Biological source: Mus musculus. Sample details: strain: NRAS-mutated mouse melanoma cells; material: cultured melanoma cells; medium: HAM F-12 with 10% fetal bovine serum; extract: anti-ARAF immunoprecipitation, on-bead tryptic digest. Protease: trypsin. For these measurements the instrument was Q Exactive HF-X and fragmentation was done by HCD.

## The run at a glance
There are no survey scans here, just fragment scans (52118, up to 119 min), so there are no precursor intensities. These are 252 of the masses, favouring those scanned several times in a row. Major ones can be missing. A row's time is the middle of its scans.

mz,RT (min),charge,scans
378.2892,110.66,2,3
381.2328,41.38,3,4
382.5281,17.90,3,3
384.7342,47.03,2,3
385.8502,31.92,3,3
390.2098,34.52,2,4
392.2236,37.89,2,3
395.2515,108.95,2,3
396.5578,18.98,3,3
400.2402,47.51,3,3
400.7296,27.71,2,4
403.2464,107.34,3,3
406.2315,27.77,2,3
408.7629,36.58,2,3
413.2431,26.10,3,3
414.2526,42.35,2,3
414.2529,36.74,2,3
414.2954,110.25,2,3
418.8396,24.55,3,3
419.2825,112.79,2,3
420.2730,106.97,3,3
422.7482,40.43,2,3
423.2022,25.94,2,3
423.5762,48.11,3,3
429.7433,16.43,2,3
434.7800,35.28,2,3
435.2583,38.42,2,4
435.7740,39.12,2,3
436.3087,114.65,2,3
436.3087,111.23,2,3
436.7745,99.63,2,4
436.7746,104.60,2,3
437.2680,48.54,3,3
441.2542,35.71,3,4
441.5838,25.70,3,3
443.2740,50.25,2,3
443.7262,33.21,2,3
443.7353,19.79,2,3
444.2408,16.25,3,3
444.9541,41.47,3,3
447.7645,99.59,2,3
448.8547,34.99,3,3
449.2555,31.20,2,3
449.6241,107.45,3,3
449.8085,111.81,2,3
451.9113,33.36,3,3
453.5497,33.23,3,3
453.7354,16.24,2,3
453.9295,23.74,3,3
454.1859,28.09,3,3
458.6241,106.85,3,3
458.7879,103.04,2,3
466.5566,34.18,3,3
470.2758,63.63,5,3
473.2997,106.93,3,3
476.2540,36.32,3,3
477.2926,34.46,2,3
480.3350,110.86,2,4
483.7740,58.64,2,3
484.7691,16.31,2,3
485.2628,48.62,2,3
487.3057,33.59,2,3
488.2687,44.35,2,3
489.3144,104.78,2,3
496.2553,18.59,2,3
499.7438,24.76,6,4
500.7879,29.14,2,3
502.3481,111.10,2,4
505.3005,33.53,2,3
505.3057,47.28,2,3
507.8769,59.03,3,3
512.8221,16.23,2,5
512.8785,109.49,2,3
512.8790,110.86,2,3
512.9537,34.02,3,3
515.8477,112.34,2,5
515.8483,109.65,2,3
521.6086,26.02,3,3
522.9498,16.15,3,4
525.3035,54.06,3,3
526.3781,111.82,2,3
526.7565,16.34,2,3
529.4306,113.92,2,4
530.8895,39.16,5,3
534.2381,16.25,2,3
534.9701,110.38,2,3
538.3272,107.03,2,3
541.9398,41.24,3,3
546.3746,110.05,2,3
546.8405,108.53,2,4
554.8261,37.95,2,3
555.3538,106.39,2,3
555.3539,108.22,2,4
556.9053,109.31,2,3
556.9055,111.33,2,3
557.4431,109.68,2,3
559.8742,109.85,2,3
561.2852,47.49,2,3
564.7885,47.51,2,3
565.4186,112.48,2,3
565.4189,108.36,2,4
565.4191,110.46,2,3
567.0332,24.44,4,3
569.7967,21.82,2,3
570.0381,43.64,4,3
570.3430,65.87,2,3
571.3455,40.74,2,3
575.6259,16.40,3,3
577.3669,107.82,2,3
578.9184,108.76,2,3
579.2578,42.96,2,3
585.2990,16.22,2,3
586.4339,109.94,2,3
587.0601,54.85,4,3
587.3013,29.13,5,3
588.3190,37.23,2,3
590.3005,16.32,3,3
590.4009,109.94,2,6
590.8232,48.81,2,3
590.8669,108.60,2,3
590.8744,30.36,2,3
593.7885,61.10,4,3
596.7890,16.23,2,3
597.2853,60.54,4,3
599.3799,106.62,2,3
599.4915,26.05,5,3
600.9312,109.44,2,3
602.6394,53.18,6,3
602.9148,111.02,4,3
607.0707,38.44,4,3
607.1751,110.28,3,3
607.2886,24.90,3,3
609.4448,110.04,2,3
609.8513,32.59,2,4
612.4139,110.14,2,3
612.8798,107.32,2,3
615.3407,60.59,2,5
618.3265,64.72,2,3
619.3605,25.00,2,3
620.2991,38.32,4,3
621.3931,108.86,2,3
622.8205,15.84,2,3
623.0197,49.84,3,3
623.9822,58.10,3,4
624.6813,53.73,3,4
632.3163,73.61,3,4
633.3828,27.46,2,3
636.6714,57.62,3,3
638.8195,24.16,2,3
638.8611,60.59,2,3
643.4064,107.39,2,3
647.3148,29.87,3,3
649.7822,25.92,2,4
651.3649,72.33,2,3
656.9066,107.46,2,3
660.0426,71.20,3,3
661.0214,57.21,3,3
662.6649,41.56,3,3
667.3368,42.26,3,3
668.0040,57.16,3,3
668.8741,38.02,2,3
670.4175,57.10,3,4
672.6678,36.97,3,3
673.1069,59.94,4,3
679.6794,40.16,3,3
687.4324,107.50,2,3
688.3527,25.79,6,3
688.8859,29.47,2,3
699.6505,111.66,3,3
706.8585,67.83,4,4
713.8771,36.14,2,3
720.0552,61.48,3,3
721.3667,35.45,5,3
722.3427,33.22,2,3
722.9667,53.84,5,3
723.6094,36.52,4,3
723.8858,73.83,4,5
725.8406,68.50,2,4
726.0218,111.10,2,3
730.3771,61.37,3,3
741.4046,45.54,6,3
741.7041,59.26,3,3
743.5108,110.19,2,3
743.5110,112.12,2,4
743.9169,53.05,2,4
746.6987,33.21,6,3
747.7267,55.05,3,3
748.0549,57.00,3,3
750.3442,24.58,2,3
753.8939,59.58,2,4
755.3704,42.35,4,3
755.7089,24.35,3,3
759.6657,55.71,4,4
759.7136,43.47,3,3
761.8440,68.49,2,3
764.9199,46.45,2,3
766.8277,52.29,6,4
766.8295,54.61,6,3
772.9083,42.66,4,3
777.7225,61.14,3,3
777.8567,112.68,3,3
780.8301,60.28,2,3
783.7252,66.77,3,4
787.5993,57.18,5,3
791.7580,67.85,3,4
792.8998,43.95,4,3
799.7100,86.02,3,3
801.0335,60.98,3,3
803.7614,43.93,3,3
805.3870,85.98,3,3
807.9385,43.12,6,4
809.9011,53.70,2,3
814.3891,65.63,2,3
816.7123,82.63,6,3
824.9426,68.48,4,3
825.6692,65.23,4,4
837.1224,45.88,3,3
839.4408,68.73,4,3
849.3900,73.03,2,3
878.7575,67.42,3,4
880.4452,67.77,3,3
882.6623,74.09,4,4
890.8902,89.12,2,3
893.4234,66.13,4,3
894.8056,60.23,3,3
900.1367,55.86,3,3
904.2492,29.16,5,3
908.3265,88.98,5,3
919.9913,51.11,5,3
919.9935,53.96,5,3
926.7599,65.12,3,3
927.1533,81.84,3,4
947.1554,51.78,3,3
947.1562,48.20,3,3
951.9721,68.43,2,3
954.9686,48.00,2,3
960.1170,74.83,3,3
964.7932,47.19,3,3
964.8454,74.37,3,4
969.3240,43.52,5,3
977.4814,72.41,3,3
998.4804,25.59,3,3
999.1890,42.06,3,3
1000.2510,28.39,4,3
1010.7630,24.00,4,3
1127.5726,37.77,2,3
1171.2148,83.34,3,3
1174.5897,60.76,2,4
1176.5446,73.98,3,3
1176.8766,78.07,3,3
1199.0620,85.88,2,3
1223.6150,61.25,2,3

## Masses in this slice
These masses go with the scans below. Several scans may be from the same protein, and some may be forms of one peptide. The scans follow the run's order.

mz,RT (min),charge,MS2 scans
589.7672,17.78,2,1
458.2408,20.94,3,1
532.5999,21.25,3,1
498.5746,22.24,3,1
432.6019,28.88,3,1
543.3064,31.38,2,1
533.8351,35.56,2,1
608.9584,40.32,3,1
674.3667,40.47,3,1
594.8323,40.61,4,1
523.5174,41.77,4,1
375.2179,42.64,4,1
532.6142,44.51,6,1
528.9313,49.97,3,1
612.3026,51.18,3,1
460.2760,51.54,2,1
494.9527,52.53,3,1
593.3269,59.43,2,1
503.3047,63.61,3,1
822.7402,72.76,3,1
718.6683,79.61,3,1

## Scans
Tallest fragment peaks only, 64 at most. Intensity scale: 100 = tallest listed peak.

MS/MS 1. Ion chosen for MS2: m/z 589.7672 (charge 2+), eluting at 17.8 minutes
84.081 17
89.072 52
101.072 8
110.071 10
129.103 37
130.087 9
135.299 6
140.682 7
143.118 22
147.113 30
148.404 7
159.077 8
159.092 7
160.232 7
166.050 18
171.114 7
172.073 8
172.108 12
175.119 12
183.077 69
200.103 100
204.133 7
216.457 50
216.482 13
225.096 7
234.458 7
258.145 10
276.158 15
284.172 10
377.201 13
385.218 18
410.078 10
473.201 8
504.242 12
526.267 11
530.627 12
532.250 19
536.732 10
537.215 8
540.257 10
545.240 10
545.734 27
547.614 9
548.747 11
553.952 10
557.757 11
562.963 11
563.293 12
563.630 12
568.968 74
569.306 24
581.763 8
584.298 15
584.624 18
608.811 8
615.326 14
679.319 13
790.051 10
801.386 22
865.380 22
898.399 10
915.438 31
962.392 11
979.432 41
Ion assignments: [(84.081, "K-NH3 immonium"), (101.072, "Q immonium"), (110.071, "H immonium"), (129.103, "y1-H2O"), (130.087, "y1-NH3"), (147.113, "y1"), (172.108, "a2"), (183.077, "b2-NH3"), (200.103, "b2"), (284.172, "y2"), (385.218, "y3"), (532.250, "y4"), (545.240, "y9-H2O++"), (545.734, "y9-NH3++"), (615.326, "y5-CH4SO"), (679.319, "y5"), (801.386, "y7-CH4SO"), (865.380, "y7"), (962.392, "y8-NH3"), (979.432, "y8")]
Peptide candidates: {"AQNGEFM(+15.99)THK": "99%"}
Source protein: Caldesmon 1 (Cald1, E9QA16)

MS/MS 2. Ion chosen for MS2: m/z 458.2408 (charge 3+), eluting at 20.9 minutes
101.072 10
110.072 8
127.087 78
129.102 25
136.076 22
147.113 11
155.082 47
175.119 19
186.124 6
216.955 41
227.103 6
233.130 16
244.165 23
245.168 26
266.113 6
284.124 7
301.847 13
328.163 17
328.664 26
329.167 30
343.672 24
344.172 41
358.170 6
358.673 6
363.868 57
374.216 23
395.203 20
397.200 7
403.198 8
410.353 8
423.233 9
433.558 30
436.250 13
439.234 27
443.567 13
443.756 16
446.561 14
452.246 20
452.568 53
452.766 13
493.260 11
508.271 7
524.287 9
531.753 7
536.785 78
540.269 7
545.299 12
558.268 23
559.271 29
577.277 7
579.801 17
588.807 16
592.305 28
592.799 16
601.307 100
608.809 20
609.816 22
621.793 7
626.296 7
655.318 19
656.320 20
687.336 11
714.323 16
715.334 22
Ion assignments: [(127.087, "a2"), (155.082, "b2"), (175.119, "y1"), (266.113, "b3-H2O"), (284.124, "b3"), (363.868, "y9+++"), (374.216, "y6++"), (423.233, "y3"), (439.234, "y11+++"), (443.756, "y7-NH3++"), (452.568, "precursor-NH3+++"), (508.271, "y8-NH3++"), (536.785, "y9-NH3++"), (540.269, "b10-H2O++"), (545.299, "y9++"), (601.307, "y10-NH3++"), (609.816, "y10++"), (626.296, "b6")]
Peptide candidates: {"GPEGERPARFTR": "90%"}
Source protein: Small ribosomal subunit protein eS10 (Rps10, P63325)

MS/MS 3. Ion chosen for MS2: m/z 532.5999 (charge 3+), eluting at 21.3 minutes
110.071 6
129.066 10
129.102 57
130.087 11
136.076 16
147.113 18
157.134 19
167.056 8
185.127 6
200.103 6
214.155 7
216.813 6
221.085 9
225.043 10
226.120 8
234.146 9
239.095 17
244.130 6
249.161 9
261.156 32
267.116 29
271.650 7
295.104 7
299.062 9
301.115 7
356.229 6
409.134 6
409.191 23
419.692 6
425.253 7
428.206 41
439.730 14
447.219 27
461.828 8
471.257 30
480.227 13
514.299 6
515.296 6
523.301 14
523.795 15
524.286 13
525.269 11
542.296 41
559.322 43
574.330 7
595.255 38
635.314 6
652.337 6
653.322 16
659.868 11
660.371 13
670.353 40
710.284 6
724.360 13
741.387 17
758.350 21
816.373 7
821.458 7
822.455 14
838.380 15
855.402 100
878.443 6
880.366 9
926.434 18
Ion assignments: none made
Peptide candidates: unassigned

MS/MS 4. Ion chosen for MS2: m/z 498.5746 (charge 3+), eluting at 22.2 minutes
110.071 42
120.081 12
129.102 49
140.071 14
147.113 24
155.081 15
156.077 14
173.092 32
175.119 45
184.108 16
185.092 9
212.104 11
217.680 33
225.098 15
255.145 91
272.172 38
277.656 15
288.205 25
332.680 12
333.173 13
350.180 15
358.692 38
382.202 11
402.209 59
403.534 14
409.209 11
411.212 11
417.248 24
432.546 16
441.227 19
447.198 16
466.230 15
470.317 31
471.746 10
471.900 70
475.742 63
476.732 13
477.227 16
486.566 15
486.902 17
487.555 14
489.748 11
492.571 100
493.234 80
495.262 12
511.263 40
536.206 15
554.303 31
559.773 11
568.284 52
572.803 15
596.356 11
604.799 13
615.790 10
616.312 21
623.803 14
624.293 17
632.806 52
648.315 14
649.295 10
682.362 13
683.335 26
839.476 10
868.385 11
Ion assignments: [(120.081, "F immonium"), (175.119, "y1"), (212.104, "b2-H2O"), (350.180, "y7-NH3++"), (358.692, "y7++"), (402.209, "y8++"), (475.742, "y9++"), (492.571, "precursor-H2O+++"), (511.263, "y10++"), (559.773, "b10++"), (568.284, "y11++"), (623.803, "y12-H2O++"), (624.293, "y12-NH3++"), (632.806, "y12++"), (683.335, "y13++")]
Peptide candidates: {"QTENAFSPSRSGGR": "99%"}
Source protein: Caldesmon 1 (Cald1, E9QA16)

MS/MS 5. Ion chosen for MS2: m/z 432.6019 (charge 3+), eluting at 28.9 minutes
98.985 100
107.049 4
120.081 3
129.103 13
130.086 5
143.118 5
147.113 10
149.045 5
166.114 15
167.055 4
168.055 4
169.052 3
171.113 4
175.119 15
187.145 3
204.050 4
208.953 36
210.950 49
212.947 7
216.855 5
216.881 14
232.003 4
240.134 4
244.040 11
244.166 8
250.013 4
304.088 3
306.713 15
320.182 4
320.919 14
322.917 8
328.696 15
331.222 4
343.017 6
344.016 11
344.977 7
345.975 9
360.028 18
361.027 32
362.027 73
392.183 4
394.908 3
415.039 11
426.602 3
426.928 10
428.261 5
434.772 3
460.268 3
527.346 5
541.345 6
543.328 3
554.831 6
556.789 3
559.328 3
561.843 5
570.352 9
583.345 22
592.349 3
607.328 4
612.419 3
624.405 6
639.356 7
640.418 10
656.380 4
Ion assignments: [(143.118, "a2"), (166.114, "y2++"), (171.113, "b2"), (175.119, "y1"), (244.166, "a3"), (320.182, "y5-NH3++"), (328.696, "y5++"), (331.222, "y2"), (394.908, "y10+++"), (426.602, "precursor-H2O+++"), (426.928, "precursor-NH3+++"), (428.261, "b4"), (434.772, "y7++"), (460.268, "y3"), (541.345, "b5"), (554.831, "y9-NH3++"), (559.328, "y4"), (583.345, "y10-NH3++"), (612.419, "a6"), (639.356, "y5-NH3"), (640.418, "b6"), (656.380, "y5")]
Peptide candidates: {"LGTRLVPVERR": "99%"}
Source protein: Caveolae-associated protein 1 (Cavin1, O54724)

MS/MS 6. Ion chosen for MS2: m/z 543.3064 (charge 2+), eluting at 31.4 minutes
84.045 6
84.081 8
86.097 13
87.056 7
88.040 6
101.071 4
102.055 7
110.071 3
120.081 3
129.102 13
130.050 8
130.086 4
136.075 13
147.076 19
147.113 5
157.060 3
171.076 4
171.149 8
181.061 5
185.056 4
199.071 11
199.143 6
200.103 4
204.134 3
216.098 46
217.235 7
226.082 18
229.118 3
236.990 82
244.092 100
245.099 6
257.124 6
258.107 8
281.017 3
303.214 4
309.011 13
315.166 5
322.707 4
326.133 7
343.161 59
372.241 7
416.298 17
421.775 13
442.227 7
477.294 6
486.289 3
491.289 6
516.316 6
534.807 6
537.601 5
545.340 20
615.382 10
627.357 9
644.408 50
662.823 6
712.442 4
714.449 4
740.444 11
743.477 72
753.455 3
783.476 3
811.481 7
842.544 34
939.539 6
Ion assignments: [(84.045, "Q-NH3 immonium"), (86.097, "L/I immonium"), (87.056, "N immonium"), (101.071, "Q immonium"), (130.050, "y1-NH3"), (147.076, "y1"), (257.124, "y2-H2O"), (258.107, "y2-NH3"), (442.227, "y4-NH3"), (627.357, "b6"), (740.444, "b7"), (811.481, "b8"), (939.539, "b9")]
Peptide candidates: {"ANRTALLAQQ": "90%"}
Source protein: Leucine-rich repeat flightless-interacting protein 2 (Lrrfip2, Q91WK0)
Likely interfering peptide: NEVVVELRK (2+), giving y1 147.113, b2 244.092, y2 303.214, b3 343.161, y3 416.298, y4 545.340, y5 644.408, y6 743.477, y7 842.544

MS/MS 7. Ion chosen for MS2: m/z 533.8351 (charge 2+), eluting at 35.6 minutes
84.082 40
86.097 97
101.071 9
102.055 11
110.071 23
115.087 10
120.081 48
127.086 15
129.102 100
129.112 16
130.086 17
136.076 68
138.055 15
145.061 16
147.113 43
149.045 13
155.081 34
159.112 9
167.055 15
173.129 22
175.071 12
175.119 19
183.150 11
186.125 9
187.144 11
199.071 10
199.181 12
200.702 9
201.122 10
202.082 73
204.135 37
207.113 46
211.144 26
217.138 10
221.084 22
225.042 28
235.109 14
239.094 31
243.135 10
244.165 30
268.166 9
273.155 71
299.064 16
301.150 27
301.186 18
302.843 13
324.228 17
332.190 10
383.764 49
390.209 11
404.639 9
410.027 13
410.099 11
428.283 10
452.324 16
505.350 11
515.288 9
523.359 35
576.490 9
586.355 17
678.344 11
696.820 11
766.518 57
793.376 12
Ion assignments: [(84.082, "K-NH3 immonium"), (86.097, "L/I immonium"), (129.102, "y1-H2O"), (130.086, "y1-NH3"), (145.061, "b2"), (147.113, "y1"), (202.082, "b3"), (244.165, "y2"), (273.155, "a4"), (301.150, "b4"), (324.228, "int(PLI)"), (383.764, "y7++"), (452.324, "int(PLIK)"), (523.359, "int(PLIKA)"), (766.518, "y7")]
Peptide candidates: {"SGGVPLIKAPK": "95%"}
Source protein: Lysine-specific demethylase 9 (Rsbn1, Q80T69)

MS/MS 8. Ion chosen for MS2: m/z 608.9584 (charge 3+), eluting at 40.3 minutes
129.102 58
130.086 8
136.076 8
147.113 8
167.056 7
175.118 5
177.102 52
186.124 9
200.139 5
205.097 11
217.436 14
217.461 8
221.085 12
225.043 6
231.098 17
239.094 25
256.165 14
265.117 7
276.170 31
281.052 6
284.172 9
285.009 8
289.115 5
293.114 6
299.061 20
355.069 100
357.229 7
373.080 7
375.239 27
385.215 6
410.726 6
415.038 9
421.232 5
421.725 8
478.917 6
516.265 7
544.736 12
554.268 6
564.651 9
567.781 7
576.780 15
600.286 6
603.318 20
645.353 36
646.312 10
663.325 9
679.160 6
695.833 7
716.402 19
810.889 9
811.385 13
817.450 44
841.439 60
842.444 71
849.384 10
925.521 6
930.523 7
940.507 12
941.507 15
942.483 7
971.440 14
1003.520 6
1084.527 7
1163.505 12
Against scan 1, this peptide measures about 646.33 Da heavier. Shared peaks include that scan's y1, y2 and y3.
Ion assignments: [(129.102, "y1-H2O"), (130.086, "y1-NH3"), (147.113, "y1"), (177.102, "a2"), (205.097, "b2"), (284.172, "y2"), (385.215, "y3"), (516.265, "y4"), (646.312, "y11++"), (663.325, "y5"), (695.833, "y12++"), (810.889, "y14++"), (811.385, "y14++ isotope"), (849.384, "y7"), (1163.505, "y10")]
Peptide candidates: {"GFTEVKAQN(+0.98)GEFMTHK": "90%", "GFTEVKAQ(+0.98)NGEFMTHK": "10%"}
The doubt is over which residue is modified.
Source protein: Caldesmon 1 (Cald1, E9QA16)

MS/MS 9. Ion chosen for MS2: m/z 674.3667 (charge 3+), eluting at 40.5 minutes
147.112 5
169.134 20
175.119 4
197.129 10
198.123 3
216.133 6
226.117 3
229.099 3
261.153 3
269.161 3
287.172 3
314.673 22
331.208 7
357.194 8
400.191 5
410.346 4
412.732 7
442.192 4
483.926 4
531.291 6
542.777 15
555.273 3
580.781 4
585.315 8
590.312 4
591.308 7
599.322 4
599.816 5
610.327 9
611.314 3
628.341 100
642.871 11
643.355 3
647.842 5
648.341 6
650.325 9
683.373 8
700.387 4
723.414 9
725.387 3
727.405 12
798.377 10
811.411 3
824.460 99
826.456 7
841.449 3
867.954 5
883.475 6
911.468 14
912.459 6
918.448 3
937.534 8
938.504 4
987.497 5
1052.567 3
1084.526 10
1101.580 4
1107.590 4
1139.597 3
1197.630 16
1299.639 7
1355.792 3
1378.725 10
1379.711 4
Ion assignments: [(169.134, "int(PV-CO)"), (175.119, "y1"), (197.129, "int(PV)"), (198.123, "int(SK-H2O)"), (216.133, "int(SK)"), (229.099, "int(PM)"), (269.161, "b3-H2O"), (287.172, "b3"), (314.673, "y6++"), (331.208, "y3"), (357.194, "int(KPM)"), (412.732, "y8++"), (442.192, "int(PAASD)"), (531.291, "y5"), (542.777, "b11++"), (555.273, "int(PAASDL)"), (590.312, "b12-H2O++"), (599.322, "b12++"), (610.327, "y6-H2O"), (611.314, "y6-NH3"), (628.341, "y6"), (643.355, "b6"), (647.842, "b13++"), (648.341, "b13++ isotope"), (727.405, "y7"), (824.460, "y8"), (867.954, "y17++"), (937.534, "y9"), (1052.567, "y10"), (1084.526, "b11"), (1139.597, "y11"), (1197.630, "b12"), (1378.725, "y14")]
Peptide candidates: {"ASKPMKPAASDLPVPAEGVR": "99%"}
Source protein: Caldesmon 1 (Cald1, E9QA16)

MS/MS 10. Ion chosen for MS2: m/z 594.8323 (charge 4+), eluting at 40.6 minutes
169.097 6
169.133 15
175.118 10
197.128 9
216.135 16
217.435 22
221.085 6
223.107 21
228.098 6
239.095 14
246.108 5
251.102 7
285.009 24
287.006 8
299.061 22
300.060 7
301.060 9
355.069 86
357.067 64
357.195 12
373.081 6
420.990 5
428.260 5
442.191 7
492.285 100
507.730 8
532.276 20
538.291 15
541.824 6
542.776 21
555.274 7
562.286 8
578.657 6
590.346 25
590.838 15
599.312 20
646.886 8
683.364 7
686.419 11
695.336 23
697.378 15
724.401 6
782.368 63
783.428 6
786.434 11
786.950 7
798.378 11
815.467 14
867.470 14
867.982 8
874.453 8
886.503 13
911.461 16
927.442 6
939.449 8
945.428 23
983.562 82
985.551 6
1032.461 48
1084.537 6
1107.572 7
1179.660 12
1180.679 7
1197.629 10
Compared with scan 9, the neutral mass is about 355.22 Da heavier. Shared peaks include that scan's b11, b11++, b12 and b12++. Shifted by that mass, divided by the ion's charge: that scan's y3 to 686.419 (y6 here), y5 to 886.503 (y8 here), y6 to 983.562 (y9 here), y6++ to 492.285 (y9++ here), y8++ to 590.346 (y11++ here).
Ion assignments: [(357.195, "int(KPM)"), (442.191, "int(PAASD)"), (492.285, "y9++"), (541.824, "y10++"), (542.776, "b11++"), (555.274, "int(PAASDL)"), (578.657, "y17+++"), (590.346, "y11++"), (599.312, "b12++"), (646.886, "y12++"), (686.419, "y6"), (697.378, "b14++"), (783.428, "y15++"), (815.467, "y7"), (867.470, "y17++"), (874.453, "b18++"), (886.503, "y8"), (983.562, "y9"), (1084.537, "b11"), (1197.629, "b12")]
Peptide candidates: {"ASKPMKPAASDLPVPAEGVRNIK": "90%"}
Source protein: Caldesmon 1 (Cald1, E9QA16)
Likely interfering peptide: SASYSYLEDR (2+), giving y1 175.118, b3 246.108, y5 695.336, y6 782.368, y7 945.428, y8 1032.461

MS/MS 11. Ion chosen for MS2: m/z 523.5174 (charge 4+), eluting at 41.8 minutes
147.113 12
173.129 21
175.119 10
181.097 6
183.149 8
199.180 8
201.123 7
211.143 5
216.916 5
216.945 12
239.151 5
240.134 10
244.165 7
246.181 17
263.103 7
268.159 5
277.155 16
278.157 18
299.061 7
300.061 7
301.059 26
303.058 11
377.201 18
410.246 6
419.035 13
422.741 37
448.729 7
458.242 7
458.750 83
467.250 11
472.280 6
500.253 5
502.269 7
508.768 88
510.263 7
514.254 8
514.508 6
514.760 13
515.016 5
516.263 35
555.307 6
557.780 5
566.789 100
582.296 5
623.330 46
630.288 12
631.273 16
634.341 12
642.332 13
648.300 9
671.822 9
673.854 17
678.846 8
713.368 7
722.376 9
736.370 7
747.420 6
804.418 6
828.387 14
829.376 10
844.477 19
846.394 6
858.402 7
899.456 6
Ion assignments: [(173.129, "int(SL-CO)"), (175.119, "y1"), (201.123, "int(SL)"), (239.151, "b2-H2O"), (240.134, "b2-NH3"), (263.103, "int(FD)"), (458.750, "y9++"), (516.263, "y10++"), (557.780, "y11-H2O++"), (566.789, "y11++"), (623.330, "y12++"), (630.288, "b5-H2O"), (631.273, "b5-NH3"), (642.332, "y6-NH3"), (648.300, "b5"), (673.854, "y13++"), (713.368, "y14-H2O++"), (722.376, "y14++"), (828.387, "b7-H2O"), (829.376, "b7-NH3"), (846.394, "b7")]
Peptide candidates: {"QKEFDPTITDGSLSGPSRR": "90%"}
Source protein: Caldesmon 1 (Cald1, E9QA16)

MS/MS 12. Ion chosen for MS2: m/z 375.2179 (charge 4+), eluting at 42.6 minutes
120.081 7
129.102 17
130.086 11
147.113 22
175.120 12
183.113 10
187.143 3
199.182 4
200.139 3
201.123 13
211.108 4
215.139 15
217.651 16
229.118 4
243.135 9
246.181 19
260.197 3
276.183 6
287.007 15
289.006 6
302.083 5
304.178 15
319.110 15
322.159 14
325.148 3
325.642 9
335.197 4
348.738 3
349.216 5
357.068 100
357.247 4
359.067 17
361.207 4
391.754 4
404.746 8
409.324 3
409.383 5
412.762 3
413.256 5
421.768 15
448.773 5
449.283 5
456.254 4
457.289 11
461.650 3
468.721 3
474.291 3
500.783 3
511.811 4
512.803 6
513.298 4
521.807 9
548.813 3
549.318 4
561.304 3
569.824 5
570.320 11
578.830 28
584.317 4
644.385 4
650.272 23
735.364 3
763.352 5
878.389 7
Ion assignments: [(175.120, "y1"), (215.139, "a2"), (243.135, "b2"), (348.738, "y5-NH3++"), (357.247, "y5++"), (412.762, "y6-H2O++"), (413.256, "y6-NH3++"), (421.768, "y6++"), (448.773, "y7-NH3++"), (456.254, "b4"), (457.289, "y7++"), (512.803, "y8-H2O++"), (513.298, "y8-NH3++"), (521.807, "y8++"), (569.824, "y9-H2O++"), (570.320, "y9-NH3++"), (578.830, "y9++"), (584.317, "b10++")]
Peptide candidates: {"LEVNEAELLRRR": "99%"}
Source protein: Caveolae-associated protein 1 (Cavin1, O54724)

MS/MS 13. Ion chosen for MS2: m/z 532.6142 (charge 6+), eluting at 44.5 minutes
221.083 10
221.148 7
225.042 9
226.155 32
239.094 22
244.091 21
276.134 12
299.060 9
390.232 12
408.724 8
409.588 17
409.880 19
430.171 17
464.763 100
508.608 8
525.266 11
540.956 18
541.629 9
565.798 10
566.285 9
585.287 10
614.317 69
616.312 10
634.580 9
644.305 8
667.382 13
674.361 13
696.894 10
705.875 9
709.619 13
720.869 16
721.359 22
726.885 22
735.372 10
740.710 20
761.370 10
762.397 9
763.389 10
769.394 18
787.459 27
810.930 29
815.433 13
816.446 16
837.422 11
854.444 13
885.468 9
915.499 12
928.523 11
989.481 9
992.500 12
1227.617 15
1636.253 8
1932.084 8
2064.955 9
Ion assignments: [(226.155, "int(PK)"), (244.091, "int(NE)"), (390.232, "y4"), (409.880, "y12+++"), (430.171, "int(NEW)"), (464.763, "y9++"), (508.608, "y15+++"), (525.266, "int(PKPSD)"), (540.956, "y16+++"), (565.798, "y11++"), (614.317, "y12++"), (726.885, "y14++"), (762.397, "y15++"), (769.394, "y23+++"), (810.930, "y16++"), (815.433, "y8"), (854.444, "y17++"), (885.468, "b7"), (928.523, "y9"), (1227.617, "y12")]
Peptide candidates: {"INEWLTKSPDGNKSPAPKPSDLRPGDVSGK": "90%"}
Source protein: Caldesmon 1 (Cald1, E9QA16)

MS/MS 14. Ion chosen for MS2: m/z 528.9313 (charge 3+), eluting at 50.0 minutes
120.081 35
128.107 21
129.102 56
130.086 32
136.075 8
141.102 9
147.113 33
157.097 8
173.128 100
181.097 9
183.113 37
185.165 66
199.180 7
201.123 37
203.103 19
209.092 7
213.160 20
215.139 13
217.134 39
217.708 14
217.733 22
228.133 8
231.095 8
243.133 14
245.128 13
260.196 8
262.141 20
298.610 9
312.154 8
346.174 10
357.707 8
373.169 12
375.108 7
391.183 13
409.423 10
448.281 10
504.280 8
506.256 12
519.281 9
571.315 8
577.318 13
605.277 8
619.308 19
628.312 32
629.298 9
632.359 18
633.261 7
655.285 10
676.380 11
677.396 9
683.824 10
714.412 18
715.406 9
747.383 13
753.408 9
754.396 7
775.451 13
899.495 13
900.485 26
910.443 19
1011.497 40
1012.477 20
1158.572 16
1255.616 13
Ion assignments: [(120.081, "F immonium"), (129.102, "y1-H2O"), (130.086, "y1-NH3"), (136.075, "Y immonium"), (147.113, "y1"), (173.128, "a2"), (183.113, "b2-H2O"), (201.123, "b2"), (203.103, "int(TE-CO)"), (217.134, "int(PF-CO)"), (231.095, "int(TE)"), (245.128, "int(PF)"), (262.141, "y2"), (312.154, "b3-H2O"), (346.174, "int(PFT)"), (373.169, "y3-H2O"), (391.183, "y3"), (506.256, "y8++"), (519.281, "y4"), (619.308, "y10-H2O++"), (628.312, "y10++"), (632.359, "y5"), (683.824, "y11-H2O++"), (747.383, "y6"), (910.443, "y7"), (1011.497, "y8"), (1158.572, "y9"), (1255.616, "y10")]
Peptide candidates: {"VTEPFTYDLKEDK": "99%"}
Source protein: Interferon-activable protein 204 (Ifi204, P0DOV2)

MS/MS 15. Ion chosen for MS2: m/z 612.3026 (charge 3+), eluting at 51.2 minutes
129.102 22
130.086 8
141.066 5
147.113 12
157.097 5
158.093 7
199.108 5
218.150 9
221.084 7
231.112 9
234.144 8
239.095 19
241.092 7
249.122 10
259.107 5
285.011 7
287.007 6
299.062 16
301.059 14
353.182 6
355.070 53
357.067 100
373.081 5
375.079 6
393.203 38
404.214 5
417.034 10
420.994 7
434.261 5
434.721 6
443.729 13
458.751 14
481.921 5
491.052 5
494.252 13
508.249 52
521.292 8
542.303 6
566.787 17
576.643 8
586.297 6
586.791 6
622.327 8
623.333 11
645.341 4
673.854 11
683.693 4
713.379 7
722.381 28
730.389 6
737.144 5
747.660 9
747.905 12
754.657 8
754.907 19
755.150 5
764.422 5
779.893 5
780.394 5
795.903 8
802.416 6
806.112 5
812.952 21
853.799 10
Against scan 11, the neutral mass is about 256.15 Da lighter. Shared peaks include scan 11's y9++, y11++, y12++, y13++ and y14++.
Ion assignments: [(158.093, "y1-NH3"), (249.122, "a2"), (259.107, "b2-H2O"), (458.751, "y9++"), (481.921, "y14+++"), (566.787, "y11++"), (623.333, "y12++"), (673.854, "y13++"), (713.379, "y14-H2O++"), (722.381, "y14++"), (779.893, "y15++"), (780.394, "y15++ isotope")]
Peptide candidates: {"EFDPTITDGSLSGPSRR": "90%"}
Source protein: Caldesmon 1 (Cald1, E9QA16)

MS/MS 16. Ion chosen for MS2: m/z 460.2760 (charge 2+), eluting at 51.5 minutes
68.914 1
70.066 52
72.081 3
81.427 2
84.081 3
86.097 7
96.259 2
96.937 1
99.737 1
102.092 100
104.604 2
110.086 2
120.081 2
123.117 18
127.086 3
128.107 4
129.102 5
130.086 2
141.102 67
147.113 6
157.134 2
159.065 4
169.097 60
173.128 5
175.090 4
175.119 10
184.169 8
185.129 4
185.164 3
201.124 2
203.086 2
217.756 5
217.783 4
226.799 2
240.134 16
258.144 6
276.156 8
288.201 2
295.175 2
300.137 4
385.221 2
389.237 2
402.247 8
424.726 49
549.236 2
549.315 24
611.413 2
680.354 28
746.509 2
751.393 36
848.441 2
Ion assignments: none made
Peptide candidates: unidentified
Several fragments fit a peptide of similar m/z: APAMFNIR (2+), giving b2 169.097, y1 175.119, b3 240.134, y2 288.201, y3 402.247, y4 549.315, y5 680.354, y6 751.393, y7 848.441

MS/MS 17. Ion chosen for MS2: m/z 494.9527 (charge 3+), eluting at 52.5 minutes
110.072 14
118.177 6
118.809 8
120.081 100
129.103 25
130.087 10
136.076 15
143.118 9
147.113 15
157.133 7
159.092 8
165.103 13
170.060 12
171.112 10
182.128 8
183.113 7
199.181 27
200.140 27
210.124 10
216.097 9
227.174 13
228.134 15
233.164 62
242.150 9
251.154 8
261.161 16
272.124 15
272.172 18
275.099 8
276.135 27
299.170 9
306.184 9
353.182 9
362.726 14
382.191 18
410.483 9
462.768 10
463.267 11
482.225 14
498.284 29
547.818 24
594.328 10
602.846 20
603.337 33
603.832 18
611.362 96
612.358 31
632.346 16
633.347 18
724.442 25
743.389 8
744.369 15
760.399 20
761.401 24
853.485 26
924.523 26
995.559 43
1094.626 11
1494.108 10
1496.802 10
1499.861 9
Ion assignments: [(120.081, "F immonium"), (143.118, "int(VA-CO)"), (171.112, "int(VA)"), (200.140, "int(QV-CO)"), (228.134, "int(QV)"), (233.164, "a2"), (242.150, "int(VAA)"), (261.161, "b2"), (272.124, "int(AAE)"), (272.172, "y2"), (276.135, "int(FQ)"), (299.170, "int(QVA)"), (306.184, "y5++"), (362.726, "y6++"), (462.768, "y8++"), (463.267, "y8++ isotope"), (498.284, "y9++"), (547.818, "y10++"), (594.328, "y5-NH3"), (602.846, "y11-H2O++"), (603.337, "y11-NH3++"), (611.362, "y5"), (724.442, "y6"), (853.485, "y7"), (924.523, "y8"), (995.559, "y9"), (1094.626, "y10")]
Peptide candidates: {"LFQVAAELPKNPR": "99%"}
Source protein: Serine protease FAM111A (Fam111a, Q9D2L9)

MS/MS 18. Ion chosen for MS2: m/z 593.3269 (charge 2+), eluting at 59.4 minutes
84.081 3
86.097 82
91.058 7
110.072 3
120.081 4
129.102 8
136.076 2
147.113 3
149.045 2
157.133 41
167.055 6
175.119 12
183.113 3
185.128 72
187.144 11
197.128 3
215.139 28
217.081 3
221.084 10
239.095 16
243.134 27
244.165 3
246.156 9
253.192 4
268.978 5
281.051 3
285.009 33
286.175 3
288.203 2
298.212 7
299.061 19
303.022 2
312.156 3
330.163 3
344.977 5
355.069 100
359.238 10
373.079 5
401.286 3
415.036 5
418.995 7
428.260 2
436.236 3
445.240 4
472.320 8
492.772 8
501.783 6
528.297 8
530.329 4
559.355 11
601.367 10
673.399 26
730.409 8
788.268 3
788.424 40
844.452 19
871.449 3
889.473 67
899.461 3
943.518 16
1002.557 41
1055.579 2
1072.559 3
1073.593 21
Ion assignments: [(86.097, "L/I immonium"), (175.119, "y1"), (215.139, "a2"), (243.134, "b2"), (288.203, "y2"), (401.286, "y3"), (530.329, "y4"), (601.367, "y5"), (730.409, "y6"), (844.452, "y7"), (943.518, "y8"), (1072.559, "y9")]
Peptide candidates: {"LEVNEAELLR": "99%"}
Source protein: Caveolae-associated protein 1 (Cavin1, O54724)
Likely interfering peptide: IALTDNSLIAR (2+), giving b2 185.128, y2 246.156, b3 298.212, y3 359.238, y5 559.355, y6 673.399, y7 788.424, y8 889.473, y9 1002.557, y10 1073.593

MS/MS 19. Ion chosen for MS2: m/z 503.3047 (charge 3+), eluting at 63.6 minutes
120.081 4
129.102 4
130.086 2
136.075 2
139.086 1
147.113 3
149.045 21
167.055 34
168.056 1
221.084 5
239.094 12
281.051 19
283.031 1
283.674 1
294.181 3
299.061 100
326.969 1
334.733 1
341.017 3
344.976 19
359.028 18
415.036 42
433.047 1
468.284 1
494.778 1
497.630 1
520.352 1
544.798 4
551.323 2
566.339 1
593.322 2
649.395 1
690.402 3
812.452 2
Ion assignments: [(120.081, "F immonium"), (129.102, "y1-H2O"), (130.086, "y1-NH3"), (136.075, "Y immonium"), (147.113, "y1"), (283.674, "b5-NH3++"), (294.181, "y2"), (494.778, "b8++"), (497.630, "precursor-NH3+++"), (520.352, "y4"), (551.323, "b9++"), (566.339, "b5-NH3"), (649.395, "y5"), (690.402, "y11++"), (812.452, "y6")]
Peptide candidates: {"KNRIAIYELLFK": "90%"}
Source protein: Small ribosomal subunit protein eS10 (Rps10, P63325)

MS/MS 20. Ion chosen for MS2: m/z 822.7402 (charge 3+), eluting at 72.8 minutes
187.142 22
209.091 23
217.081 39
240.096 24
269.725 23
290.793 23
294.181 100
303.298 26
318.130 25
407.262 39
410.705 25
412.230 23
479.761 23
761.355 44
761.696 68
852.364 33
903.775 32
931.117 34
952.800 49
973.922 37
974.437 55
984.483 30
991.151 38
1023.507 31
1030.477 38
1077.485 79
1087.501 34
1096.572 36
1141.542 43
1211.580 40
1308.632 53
Ion assignments: [(294.181, "y2"), (407.262, "y3"), (973.922, "b17++"), (1030.477, "b18++"), (1077.485, "y18++"), (1096.572, "y9"), (1141.542, "y19++"), (1211.580, "y10"), (1308.632, "y11")]
Peptide candidates: {"ALKGQFNFDHPDAFDNELIFK": "90%"}
Source protein: Uridine-cytidine kinase 2 (Uck2, Q99PM9)

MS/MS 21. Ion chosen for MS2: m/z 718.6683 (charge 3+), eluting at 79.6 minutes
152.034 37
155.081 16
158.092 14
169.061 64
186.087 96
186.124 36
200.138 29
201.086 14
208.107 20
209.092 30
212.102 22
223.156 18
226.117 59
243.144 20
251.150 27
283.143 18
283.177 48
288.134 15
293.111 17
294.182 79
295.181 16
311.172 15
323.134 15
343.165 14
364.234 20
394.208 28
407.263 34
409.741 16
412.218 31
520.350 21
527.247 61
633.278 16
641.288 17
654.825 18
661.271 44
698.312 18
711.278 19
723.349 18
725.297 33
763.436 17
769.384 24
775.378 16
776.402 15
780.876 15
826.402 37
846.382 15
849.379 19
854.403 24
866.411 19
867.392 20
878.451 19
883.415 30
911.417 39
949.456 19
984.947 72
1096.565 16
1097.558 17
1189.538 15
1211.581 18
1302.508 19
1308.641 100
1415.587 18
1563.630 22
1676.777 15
Relative to scan 20, this peptide measures about 312.22 Da lighter. Recurring here: that scan's y2, y3, y9, y10 and y11.
Ion assignments: [(158.092, "a2"), (169.061, "b2-NH3"), (186.087, "b2"), (294.182, "y2"), (407.263, "y3"), (520.350, "y4"), (654.825, "y11++"), (723.349, "y12++"), (763.436, "y6"), (780.876, "y13++"), (854.403, "y14++"), (878.451, "y7"), (911.417, "y15++"), (984.947, "y16++"), (1096.565, "y9"), (1211.581, "y10"), (1308.641, "y11")]
Peptide candidates: {"GQFNFDHPDAFDNELIFK": "99%"}
Source protein: Uridine-cytidine kinase 2 (Uck2, Q99PM9)

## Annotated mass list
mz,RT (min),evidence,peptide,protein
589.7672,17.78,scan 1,AQNGEFM(+15.99)THK,Cald1
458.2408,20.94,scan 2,GPEGERPARFTR,Rps10
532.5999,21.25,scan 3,unlabelled,-
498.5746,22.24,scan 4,QTENAFSPSRSGGR,Cald1
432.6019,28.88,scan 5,LGTRLVPVERR,Cavin1
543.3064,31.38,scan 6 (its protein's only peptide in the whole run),ANRTALLAQQ,Lrrfip2 (rests on one peptide)
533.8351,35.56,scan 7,SGGVPLIKAPK,Rsbn1
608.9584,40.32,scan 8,GFTEVKAQN(+0.98)GEFMTHK (site uncertain),Cald1
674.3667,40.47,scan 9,ASKPMKPAASDLPVPAEGVR,Cald1
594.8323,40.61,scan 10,ASKPMKPAASDLPVPAEGVRNIK,Cald1
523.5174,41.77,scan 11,QKEFDPTITDGSLSGPSRR,Cald1
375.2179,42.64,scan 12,LEVNEAELLRRR,Cavin1
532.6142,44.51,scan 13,INEWLTKSPDGNKSPAPKPSDLRPGDVSGK,Cald1
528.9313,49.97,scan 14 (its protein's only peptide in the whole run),VTEPFTYDLKEDK,Ifi204 (rests on one peptide)
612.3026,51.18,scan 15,EFDPTITDGSLSGPSRR,Cald1
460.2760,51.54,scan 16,unlabelled,-
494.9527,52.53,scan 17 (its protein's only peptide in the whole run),LFQVAAELPKNPR,Fam111a (rests on one peptide)
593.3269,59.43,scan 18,LEVNEAELLR,Cavin1
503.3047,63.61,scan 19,KNRIAIYELLFK,Rps10
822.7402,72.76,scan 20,ALKGQFNFDHPDAFDNELIFK,Uck2
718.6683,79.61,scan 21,GQFNFDHPDAFDNELIFK,Uck2

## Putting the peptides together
- Scans 1, 4, 8, 9, 10, 11, 13 and 15: 8 peptides of Caldesmon 1 (Cald1, E9QA16). These scans cover residues 118-136, 230-245, 248-261, 434-456 and 489-518 of its 536 residues.
- Scans 2 and 19: 2 peptides of Small ribosomal subunit protein eS10 (Rps10, P63325). These scans cover residues 6-17 and 108-119 of its 165 residues.
- Scans 5, 12 and 18: 3 peptides of Caveolae-associated protein 1 (Cavin1, O54724). These scans cover residues 140-151 and 279-289 of its 392 residues.
- Scans 20 and 21: 2 peptides of Uridine-cytidine kinase 2 (Uck2, Q99PM9). These scans cover residues 76-96 of its 261 residues.